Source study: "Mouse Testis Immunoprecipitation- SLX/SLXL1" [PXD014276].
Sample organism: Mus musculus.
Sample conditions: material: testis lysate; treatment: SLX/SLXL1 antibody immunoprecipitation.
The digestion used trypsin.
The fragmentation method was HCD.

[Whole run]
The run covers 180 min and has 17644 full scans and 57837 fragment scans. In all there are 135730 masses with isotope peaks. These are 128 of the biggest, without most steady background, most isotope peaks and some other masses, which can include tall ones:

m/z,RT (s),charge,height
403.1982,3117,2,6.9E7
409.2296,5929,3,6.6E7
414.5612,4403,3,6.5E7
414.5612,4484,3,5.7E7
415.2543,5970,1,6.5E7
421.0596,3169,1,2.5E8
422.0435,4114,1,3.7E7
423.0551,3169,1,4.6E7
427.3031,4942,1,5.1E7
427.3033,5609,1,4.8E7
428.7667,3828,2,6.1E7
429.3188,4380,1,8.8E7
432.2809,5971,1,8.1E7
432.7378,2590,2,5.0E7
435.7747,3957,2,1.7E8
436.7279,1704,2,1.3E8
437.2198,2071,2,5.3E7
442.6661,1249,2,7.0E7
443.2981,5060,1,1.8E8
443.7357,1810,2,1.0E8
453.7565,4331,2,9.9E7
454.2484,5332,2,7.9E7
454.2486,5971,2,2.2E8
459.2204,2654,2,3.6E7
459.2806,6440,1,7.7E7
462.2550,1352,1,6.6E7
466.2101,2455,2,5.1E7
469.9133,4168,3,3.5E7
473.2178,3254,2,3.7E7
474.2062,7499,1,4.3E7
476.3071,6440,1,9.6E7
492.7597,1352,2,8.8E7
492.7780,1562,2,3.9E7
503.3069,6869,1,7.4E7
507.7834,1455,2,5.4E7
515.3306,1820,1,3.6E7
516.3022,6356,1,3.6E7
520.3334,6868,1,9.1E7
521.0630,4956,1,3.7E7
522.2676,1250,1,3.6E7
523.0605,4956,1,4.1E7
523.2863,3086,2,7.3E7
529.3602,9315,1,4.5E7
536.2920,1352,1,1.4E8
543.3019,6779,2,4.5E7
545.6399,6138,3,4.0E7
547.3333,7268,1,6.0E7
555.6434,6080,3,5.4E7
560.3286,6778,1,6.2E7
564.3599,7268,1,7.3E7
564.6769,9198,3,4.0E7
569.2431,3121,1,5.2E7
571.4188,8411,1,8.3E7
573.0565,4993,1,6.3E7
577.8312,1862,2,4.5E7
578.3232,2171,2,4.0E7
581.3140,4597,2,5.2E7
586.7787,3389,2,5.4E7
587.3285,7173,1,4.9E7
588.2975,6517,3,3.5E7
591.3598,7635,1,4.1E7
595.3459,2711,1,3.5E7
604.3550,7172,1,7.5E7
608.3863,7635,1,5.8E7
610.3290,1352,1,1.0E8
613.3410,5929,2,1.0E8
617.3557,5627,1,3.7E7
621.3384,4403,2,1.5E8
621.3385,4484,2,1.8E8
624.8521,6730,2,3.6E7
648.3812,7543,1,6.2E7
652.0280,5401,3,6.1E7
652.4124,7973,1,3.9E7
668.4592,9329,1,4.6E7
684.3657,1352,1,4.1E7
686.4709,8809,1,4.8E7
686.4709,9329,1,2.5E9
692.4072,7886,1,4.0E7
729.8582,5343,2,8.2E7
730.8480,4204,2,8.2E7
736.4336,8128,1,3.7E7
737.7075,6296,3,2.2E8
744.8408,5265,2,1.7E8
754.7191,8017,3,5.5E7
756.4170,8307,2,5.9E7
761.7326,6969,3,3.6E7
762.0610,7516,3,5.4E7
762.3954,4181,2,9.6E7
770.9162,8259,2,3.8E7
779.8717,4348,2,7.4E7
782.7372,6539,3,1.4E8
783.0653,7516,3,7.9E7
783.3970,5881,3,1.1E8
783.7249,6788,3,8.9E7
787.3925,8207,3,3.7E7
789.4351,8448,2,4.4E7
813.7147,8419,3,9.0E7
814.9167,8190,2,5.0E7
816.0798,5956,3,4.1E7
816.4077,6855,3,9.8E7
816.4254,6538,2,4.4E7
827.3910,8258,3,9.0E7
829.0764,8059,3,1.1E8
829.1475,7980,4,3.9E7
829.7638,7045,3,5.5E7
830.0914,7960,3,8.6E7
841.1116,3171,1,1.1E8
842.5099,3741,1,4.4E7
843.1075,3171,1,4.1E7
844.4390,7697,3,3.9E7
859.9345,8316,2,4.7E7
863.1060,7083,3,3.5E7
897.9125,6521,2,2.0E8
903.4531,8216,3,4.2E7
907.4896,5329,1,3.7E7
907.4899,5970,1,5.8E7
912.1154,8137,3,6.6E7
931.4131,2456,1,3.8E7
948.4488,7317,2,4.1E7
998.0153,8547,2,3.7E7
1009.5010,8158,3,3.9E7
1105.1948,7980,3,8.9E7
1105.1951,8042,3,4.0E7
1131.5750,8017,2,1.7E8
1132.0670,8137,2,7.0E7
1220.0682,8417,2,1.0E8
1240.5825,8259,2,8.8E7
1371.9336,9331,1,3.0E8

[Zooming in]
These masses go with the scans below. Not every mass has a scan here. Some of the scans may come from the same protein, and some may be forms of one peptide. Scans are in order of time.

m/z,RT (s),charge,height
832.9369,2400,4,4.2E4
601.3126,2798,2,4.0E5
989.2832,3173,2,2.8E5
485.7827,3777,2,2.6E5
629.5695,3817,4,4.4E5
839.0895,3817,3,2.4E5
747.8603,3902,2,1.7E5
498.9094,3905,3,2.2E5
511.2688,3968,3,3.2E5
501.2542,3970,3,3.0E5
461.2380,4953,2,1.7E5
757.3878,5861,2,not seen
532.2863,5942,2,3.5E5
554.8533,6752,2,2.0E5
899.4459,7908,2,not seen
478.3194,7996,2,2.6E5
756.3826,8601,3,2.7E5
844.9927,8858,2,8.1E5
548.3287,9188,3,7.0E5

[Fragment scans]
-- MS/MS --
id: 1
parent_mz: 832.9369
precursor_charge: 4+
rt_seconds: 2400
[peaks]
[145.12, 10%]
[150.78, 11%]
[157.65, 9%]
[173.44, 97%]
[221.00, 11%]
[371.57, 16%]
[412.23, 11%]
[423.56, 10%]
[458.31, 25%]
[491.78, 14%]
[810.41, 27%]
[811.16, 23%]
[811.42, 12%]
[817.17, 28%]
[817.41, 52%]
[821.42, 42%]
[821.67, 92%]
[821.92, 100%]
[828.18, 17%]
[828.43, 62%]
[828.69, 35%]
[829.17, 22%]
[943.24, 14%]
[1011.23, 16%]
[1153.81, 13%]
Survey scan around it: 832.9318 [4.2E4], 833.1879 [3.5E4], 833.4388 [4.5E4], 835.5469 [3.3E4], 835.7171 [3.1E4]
Peak assignments: -
Rank 1: none found

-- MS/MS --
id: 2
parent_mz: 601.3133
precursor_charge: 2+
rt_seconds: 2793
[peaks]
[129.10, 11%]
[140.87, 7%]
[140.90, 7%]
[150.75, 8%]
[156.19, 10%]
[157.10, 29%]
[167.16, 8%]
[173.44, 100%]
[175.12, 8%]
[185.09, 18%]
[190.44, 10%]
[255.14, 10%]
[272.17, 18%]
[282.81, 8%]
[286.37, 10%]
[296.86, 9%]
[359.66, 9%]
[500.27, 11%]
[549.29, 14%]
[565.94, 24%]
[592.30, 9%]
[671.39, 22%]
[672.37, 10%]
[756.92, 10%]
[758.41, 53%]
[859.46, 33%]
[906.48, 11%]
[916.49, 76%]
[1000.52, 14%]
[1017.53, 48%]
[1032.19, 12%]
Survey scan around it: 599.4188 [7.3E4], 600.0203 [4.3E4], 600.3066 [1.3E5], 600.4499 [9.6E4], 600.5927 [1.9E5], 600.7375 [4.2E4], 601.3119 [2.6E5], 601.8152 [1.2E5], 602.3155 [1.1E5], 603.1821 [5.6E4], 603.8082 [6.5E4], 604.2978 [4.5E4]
Peak assignments: 175.12 -> y1 +R | 272.17 -> y2 +P | 671.39 -> y6 | 758.41 -> y7 +S | 859.46 -> y8 +T | 916.49 -> y9 +G | 1017.53 -> y10 +T | 185.09 -> b2 +SP | 255.14 -> y2-NH3 | 1000.52 -> y10-NH3 | 500.27 -> y10-H2O 2+ | 549.29 -> y11-NH3 2+ | 157.10 -> a2
Rank 1: SPTGTSASQLPR (confidence 99%)
From: Peroxisomal membrane protein 11C (Pex11g, Q6P6M5)

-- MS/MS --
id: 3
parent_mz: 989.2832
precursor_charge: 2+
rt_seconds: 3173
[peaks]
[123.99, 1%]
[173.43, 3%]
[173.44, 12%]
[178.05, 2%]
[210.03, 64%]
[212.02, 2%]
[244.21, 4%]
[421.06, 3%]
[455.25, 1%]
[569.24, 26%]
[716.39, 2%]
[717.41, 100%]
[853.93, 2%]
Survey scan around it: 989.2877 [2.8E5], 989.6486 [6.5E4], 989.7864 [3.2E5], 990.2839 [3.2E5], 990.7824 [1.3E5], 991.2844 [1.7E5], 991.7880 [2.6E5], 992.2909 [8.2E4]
Peak assignments: -
Rank 1: unidentified

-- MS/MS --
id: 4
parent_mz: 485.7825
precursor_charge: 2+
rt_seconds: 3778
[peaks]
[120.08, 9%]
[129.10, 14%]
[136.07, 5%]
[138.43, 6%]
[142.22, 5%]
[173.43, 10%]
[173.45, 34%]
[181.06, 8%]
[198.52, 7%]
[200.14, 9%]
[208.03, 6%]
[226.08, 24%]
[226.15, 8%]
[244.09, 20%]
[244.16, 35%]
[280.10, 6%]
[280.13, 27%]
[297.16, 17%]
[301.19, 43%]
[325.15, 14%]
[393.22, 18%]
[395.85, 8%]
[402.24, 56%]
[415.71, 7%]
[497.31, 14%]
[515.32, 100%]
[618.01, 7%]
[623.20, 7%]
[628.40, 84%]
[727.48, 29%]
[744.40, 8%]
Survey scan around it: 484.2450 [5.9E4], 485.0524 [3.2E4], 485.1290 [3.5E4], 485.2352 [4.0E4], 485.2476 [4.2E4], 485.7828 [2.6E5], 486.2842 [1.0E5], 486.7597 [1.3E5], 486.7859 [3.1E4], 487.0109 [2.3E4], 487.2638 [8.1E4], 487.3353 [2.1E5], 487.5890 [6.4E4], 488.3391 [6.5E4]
Peak assignments: 244.16 -> y2 +PK | 301.19 -> y3 +G | 402.24 -> y4 +T | 515.32 -> y5 +L | 628.40 -> y6 +I | 727.48 -> y7 +V | 244.09 -> b2 +EN | 129.10 -> y1-H2O | 226.15 -> y2-H2O | 497.31 -> y5-H2O | 226.08 -> b2-H2O | 325.15 -> b3-H2O
Rank 1: ENVILTGPK (confidence 99%)
From: 3'-5' RNA helicase YTHDC2 (Ythdc2, B2RR83)

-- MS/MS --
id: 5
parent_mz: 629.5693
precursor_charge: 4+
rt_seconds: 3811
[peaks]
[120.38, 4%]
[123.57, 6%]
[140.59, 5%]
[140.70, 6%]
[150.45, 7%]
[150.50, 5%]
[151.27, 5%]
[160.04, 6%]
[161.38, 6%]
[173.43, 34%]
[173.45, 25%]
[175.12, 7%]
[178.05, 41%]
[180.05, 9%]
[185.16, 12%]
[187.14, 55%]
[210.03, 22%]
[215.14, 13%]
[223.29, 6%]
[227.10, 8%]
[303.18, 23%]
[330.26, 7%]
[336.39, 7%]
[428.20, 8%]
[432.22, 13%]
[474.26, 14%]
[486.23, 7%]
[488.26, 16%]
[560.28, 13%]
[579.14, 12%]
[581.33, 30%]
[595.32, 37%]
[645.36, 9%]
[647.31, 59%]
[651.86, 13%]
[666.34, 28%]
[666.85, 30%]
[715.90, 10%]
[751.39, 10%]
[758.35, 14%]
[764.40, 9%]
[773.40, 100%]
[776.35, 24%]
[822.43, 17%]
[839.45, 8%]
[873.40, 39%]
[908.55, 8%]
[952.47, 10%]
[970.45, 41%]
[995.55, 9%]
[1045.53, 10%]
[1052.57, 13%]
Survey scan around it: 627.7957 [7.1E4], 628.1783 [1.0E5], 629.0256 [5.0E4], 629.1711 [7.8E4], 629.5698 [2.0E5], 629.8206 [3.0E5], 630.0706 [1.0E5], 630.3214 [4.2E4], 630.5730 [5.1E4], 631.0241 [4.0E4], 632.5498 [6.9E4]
Peak assignments: 175.12 -> y1 +R | 303.18 -> y2 +Q | 432.22 -> y3 +E | 560.28 -> y4 +Q | 647.31 -> y5 +S | 776.35 -> y6 +E | 873.40 -> y7 +P | 970.45 -> y8 +P | 215.14 -> b2 +TI | 995.55 -> b9 | 1052.57 -> b10 +G | 595.32 -> b11 2+ +H | 651.86 -> b12 2+ +I | 715.90 -> b13 2+ +Q | 773.40 -> b14 2+ +D | 758.35 -> y6-H2O | 428.20 -> y7-H2O 2+ | 764.40 -> b14-H2O 2+ | 187.14 -> a2 | 227.10 -> internal-PE
Rank 1: TILRPEVGEGHIQDPPESQEQR (confidence 99%)
From: Gem-associated protein 7 (Gemin7, Q9CWY4)

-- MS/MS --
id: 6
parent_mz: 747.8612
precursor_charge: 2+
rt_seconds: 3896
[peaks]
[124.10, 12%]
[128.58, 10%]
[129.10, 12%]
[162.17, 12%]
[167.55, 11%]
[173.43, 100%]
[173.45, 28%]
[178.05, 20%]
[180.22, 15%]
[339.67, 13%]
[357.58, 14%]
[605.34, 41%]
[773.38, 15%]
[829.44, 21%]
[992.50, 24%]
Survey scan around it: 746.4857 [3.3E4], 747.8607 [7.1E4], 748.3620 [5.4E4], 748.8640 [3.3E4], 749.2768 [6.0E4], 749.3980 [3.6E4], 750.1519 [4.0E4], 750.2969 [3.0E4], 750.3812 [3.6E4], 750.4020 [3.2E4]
Peak assignments: 605.34 -> y5 | 829.44 -> y7 +SH | 992.50 -> y8 +Y
Rank 1: ASASWYSHPVYAR (confidence 90%)
From: Gem-associated protein 8 (Gemin8, Q8BHE1)

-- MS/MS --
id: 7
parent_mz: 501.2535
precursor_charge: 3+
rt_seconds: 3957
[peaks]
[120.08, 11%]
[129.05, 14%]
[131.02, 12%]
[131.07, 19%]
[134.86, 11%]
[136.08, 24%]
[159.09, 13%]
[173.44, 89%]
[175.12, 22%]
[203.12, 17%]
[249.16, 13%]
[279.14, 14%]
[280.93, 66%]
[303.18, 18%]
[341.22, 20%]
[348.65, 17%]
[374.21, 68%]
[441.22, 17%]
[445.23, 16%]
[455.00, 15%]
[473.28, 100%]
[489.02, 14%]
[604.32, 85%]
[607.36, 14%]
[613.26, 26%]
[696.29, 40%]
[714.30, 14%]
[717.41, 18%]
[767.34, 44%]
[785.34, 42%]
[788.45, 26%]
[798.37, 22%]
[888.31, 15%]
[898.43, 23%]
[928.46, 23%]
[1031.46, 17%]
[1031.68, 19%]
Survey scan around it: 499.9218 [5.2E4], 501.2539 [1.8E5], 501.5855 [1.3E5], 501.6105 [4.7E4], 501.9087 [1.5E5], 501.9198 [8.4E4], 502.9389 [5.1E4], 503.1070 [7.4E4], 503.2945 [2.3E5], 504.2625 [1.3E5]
Peak assignments: 175.12 -> y1 +R | 303.18 -> y3 +AG | 374.21 -> y4 +A | 473.28 -> y5 +V | 604.32 -> y6 +M | 717.41 -> y7 +L | 788.45 -> y8 +A | 613.26 -> b6 | 714.30 -> b7 +T | 785.34 -> b8 +A | 898.43 -> b9 +L | 696.29 -> b7-H2O | 348.65 -> b7-H2O 2+ | 767.34 -> b8-H2O
Rank 1: HSETSATALMVAAGR (confidence 99%)
From: 3'-5' RNA helicase YTHDC2 (Ythdc2, B2RR83)

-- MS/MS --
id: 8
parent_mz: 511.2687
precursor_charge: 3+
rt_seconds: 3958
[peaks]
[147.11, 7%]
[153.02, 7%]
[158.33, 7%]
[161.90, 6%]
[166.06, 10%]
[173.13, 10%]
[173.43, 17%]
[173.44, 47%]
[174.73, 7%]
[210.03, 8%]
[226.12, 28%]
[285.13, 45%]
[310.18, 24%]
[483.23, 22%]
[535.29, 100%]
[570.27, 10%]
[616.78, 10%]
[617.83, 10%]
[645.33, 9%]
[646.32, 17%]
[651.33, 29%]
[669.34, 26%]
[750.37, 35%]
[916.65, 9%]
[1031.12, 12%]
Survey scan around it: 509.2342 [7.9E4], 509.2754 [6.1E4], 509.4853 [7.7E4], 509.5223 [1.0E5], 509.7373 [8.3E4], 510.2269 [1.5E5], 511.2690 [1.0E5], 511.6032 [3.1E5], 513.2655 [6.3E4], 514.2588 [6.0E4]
Peak assignments: 147.11 -> y1 +K | 310.18 -> y2 +Y | 535.29 -> y4 +PQ | 750.37 -> y6 +SQ | 285.13 -> b2 +FH | 483.23 -> b4 +PT | 570.27 -> b5 +S | 669.34 -> b6 +V | 646.32 -> y5-NH3 | 651.33 -> b6-H2O | 226.12 -> internal-QP
Rank 1: FHPTSVLSQPQYK (confidence 99%)
From: 3'-5' RNA helicase YTHDC2 (Ythdc2, B2RR83)

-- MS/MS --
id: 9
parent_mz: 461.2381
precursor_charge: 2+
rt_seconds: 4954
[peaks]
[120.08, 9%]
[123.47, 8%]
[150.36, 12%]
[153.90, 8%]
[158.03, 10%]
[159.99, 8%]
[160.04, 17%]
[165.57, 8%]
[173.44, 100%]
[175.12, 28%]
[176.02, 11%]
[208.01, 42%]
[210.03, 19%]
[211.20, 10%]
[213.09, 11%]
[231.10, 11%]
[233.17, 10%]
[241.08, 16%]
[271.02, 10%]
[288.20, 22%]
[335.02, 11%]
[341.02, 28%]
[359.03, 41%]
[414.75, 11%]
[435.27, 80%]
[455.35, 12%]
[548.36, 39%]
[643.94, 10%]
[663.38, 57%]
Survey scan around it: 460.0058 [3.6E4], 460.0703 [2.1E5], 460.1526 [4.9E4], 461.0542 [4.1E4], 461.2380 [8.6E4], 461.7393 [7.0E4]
Peak assignments: 175.12 -> y1 +R | 288.20 -> y2 +L | 435.27 -> y3 +F | 548.36 -> y4 +L | 663.38 -> y5 +D | 241.08 -> b2-H2O | 231.10 -> a2 | 120.08 -> imm F
Rank 1: EEDLFLR (confidence 75%) or EEDIFIR (confidence 20%)
The I/L forms fit the peaks equally well.
From: Lebercilin (Lca5, Q80ST9) (or a close relative)

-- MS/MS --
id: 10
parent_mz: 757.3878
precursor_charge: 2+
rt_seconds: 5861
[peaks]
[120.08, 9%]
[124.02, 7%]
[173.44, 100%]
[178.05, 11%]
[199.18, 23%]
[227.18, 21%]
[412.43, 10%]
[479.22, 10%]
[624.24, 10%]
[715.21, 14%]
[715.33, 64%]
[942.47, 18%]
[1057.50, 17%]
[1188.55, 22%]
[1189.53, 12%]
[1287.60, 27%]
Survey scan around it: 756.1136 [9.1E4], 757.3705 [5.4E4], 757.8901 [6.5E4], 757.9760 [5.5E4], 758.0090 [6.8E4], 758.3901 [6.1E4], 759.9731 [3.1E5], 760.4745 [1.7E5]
Peak assignments: 715.33 -> y6 | 942.47 -> y8 +NL | 1057.50 -> y9 +D | 1188.55 -> y10 +M | 1287.60 -> y11 +V | 227.18 -> b2 +LI | 199.18 -> a2
Rank 1: LIVMDNLGPEQER (confidence 90%)
From: Signal-induced proliferation-associated 1-like protein 3 (Sipa1l3, G3X9J0)

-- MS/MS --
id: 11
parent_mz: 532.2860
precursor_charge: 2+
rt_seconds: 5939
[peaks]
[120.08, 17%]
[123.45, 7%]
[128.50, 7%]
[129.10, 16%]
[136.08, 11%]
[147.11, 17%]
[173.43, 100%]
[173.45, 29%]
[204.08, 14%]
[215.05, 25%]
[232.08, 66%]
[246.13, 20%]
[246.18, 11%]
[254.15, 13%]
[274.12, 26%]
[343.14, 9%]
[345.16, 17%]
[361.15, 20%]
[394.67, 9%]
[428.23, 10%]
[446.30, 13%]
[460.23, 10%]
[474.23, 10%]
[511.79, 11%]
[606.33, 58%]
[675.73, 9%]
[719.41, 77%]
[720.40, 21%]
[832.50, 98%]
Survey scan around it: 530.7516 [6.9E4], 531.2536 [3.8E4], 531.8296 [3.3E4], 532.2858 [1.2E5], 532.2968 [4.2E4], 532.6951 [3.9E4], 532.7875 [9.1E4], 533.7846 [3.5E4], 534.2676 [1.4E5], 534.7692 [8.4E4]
Peak assignments: 147.11 -> y1 +K | 246.18 -> y2 +V | 446.30 -> y4 +SL | 606.33 -> y5 +C[Carbamidomethyl] | 719.41 -> y6 +L | 832.50 -> y7 +L | 232.08 -> b2 +AC[Carbamidomethyl] | 345.16 -> b3 +L | 129.10 -> y1-H2O | 204.08 -> a2 | 246.13 -> internal-C[Carbamidomethyl]L-CO | 274.12 -> internal-C[Carbamidomethyl]L | 460.23 -> internal-C[Carbamidomethyl]SLV
Rank 1: AC[Carbamidomethyl]LLC[Carbamidomethyl]SLVK (confidence 99%)
From: Transcription elongation factor SPT4-A (Supt4h1a, P63271) (or a close relative)

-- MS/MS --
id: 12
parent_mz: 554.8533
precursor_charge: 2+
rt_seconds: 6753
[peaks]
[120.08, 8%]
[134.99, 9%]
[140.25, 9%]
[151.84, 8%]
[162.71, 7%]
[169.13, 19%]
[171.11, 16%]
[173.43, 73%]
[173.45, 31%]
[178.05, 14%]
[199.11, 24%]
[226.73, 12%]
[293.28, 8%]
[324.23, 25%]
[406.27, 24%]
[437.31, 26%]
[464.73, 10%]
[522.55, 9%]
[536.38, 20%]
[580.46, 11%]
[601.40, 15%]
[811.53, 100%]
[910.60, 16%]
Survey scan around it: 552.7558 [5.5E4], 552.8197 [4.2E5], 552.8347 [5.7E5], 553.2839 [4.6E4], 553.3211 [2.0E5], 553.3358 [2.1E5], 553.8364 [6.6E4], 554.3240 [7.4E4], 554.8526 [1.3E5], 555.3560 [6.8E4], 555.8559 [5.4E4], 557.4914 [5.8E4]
Peak assignments: 811.53 -> y7 | 406.27 -> y7 2+ | 910.60 -> y8 +V | 199.11 -> b2 +TP | 171.11 -> a2 | 324.23 -> internal-PLL | 437.31 -> internal-PLLL | 536.38 -> internal-PLLLV
Rank 1: TPVPLLLVEK (confidence 90%)
From: MYCBP-associated protein (Mycbpap, Q5SUV2)

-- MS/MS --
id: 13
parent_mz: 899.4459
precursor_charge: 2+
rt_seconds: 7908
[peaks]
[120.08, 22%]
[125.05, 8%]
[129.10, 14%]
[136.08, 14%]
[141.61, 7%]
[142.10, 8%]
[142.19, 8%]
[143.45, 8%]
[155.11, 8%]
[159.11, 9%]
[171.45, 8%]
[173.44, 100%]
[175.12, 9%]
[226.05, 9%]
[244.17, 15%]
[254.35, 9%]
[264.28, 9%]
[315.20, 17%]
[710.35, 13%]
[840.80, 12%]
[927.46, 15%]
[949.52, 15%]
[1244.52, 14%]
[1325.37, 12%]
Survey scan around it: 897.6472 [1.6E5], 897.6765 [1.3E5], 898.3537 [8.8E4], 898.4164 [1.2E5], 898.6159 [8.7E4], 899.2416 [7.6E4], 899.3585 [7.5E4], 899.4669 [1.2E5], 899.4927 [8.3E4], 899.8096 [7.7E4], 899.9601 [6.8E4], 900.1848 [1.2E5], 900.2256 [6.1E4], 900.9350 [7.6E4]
Peak assignments: -
Rank 1: unknown

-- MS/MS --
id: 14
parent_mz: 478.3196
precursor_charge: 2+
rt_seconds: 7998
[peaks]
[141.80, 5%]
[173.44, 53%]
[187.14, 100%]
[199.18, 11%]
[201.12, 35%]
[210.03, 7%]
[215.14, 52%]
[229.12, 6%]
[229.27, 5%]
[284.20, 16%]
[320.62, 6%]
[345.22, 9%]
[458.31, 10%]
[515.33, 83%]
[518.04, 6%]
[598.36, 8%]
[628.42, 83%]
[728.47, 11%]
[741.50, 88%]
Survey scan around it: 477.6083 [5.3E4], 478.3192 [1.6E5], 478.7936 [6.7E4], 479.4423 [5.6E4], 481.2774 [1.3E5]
Peak assignments: 345.22 -> y3 +LGR | 458.31 -> y4 +L | 515.33 -> y5 +G | 628.42 -> y6 +L | 741.50 -> y7 +L | 215.14 -> b2 +TL | 187.14 -> a2 | 284.20 -> internal-LLG
Rank 1: TLLLGLLGR (confidence 99%)
From: RING finger protein 151 (Rnf151, Q9CQ29)

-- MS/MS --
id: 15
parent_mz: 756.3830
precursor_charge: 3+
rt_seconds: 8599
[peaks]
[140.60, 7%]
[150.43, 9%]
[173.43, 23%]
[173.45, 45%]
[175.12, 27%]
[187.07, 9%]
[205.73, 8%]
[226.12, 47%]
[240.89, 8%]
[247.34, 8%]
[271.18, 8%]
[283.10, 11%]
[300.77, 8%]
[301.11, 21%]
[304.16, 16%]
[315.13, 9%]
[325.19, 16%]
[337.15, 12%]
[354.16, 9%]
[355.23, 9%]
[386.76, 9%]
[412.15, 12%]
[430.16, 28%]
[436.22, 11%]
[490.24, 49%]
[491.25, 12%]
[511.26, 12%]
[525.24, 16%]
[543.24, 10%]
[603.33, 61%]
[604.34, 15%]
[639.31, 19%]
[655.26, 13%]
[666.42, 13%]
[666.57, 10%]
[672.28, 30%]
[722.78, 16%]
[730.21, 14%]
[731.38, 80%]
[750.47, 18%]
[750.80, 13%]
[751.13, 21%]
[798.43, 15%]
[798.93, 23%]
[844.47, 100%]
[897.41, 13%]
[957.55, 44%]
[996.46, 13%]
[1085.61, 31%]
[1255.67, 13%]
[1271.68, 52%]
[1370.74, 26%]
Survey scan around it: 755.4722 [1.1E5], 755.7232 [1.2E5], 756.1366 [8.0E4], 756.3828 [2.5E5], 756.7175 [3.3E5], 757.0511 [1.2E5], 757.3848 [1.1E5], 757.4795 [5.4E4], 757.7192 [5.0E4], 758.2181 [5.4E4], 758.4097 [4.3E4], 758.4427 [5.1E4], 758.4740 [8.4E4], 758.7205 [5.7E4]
Peak assignments: 175.12 -> y1 +R | 304.16 -> y2 +E | 490.24 -> y3 +W | 603.33 -> y4 +L | 731.38 -> y5 +Q | 844.47 -> y6 +L | 957.55 -> y7 +L | 1085.61 -> y8 +Q | 1271.68 -> y10 +GE | 1370.74 -> y11 +V | 798.43 -> y13 2+ +PQ | 301.11 -> b3 +DGQ | 430.16 -> b4 +E | 543.24 -> b5 +L | 672.28 -> b6 +E | 897.41 -> b8 +PQ | 996.46 -> b9 +V | 283.10 -> b3-H2O | 412.15 -> b4-H2O | 655.26 -> b6-NH3 | 187.07 -> internal-GE | 226.12 -> internal-PQ | 315.13 -> internal-GQE | 325.19 -> internal-PQV | 355.23 -> internal-QLL | 639.31 -> internal-PQVGEQ | 798.93 -> y13 2+ iso1
Rank 1: DGQELEPQVGEQLLQLWER (confidence 99%)
From: 3'-5' RNA helicase YTHDC2 (Ythdc2, B2RR83)

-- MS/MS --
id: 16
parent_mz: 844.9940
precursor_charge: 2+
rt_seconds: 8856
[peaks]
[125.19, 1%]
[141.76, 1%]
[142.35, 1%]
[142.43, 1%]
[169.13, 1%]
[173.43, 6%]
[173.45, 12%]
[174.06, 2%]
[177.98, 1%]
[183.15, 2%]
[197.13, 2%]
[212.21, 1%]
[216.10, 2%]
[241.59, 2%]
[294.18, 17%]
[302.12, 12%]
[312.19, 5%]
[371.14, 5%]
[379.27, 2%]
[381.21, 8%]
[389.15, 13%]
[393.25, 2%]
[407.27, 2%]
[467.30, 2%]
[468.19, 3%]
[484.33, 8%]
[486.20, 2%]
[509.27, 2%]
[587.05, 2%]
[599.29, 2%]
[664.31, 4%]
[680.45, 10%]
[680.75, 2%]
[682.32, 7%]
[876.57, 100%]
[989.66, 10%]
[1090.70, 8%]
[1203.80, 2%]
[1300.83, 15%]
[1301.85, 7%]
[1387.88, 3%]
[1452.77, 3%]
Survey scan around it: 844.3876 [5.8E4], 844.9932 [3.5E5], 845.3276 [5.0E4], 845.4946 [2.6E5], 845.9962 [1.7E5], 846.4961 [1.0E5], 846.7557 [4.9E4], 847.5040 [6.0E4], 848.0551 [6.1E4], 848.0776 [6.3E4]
Peak assignments: 484.33 -> y4 | 680.45 -> y6 +PV | 876.57 -> y8 +PV | 989.66 -> y9 +I | 1090.70 -> y10 +T | 1203.80 -> y11 +L | 1300.83 -> y12 +P | 1387.88 -> y13 +S | 174.06 -> b1 +[Acetyl]-M | 302.12 -> b2 +Q | 389.15 -> b3 +S | 486.20 -> b4 +P | 599.29 -> b5 +L | 467.30 -> y4-NH3 | 371.14 -> b3-H2O | 468.19 -> b4-H2O | 682.32 -> b6-H2O | 169.13 -> internal-PV-CO | 197.13 -> internal-PV | 216.10 -> internal-QS | 294.18 -> internal-PVP | 312.19 -> internal-PLT | 393.25 -> internal-PVPV | 407.27 -> internal-IPVP
Rank 1: [Acetyl]-MQSPLTIPVPVPVLR (confidence 99%)
From: Gem-associated protein 7 (Gemin7, Q9CWY4)

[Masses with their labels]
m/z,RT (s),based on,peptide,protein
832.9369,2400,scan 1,unlabelled,-
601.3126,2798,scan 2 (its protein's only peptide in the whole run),SPTGTSASQLPR,Pex11g (rests on one peptide)
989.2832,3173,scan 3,unlabelled,-
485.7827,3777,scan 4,ENVILTGPK,Ythdc2
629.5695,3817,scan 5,TILRPEVGEGHIQDPPESQEQR,Gemin7
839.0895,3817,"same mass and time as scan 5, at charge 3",TILRPEVGEGHIQDPPESQEQR,Gemin7
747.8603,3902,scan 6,ASASWYSHPVYAR,Gemin8
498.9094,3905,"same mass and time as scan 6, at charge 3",ASASWYSHPVYAR,Gemin8
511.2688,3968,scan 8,FHPTSVLSQPQYK,Ythdc2
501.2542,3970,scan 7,HSETSATALMVAAGR,Ythdc2
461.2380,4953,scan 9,EEDLFLR (I or L uncertain),Lca5 (or a close relative)
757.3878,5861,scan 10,LIVMDNLGPEQER,Sipa1l3
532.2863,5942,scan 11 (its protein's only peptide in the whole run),AC[Carbamidomethyl]LLC[Carbamidomethyl]SLVK,Supt4h1a (or a close relative) (rests on one peptide)
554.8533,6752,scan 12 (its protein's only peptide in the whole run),TPVPLLLVEK,Mycbpap (rests on one peptide)
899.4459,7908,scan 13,unlabelled,-
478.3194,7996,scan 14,TLLLGLLGR,Rnf151
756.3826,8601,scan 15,DGQELEPQVGEQLLQLWER,Ythdc2
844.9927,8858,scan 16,[Acetyl]-MQSPLTIPVPVPVLR,Gemin7
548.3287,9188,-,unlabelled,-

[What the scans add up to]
- Scans 4, 7, 8 and 15: 4 peptides of 3'-5' RNA helicase YTHDC2 (Ythdc2, B2RR83). These scans cover residues 518-532, 1004-1012, 1018-1030 and 1417-1435 of its 1445 residues.
- Scans 5 and 16: 2 peptides of Gem-associated protein 7 (Gemin7, Q9CWY4). These scans cover residues 1-15 and 34-55 of its 129 residues.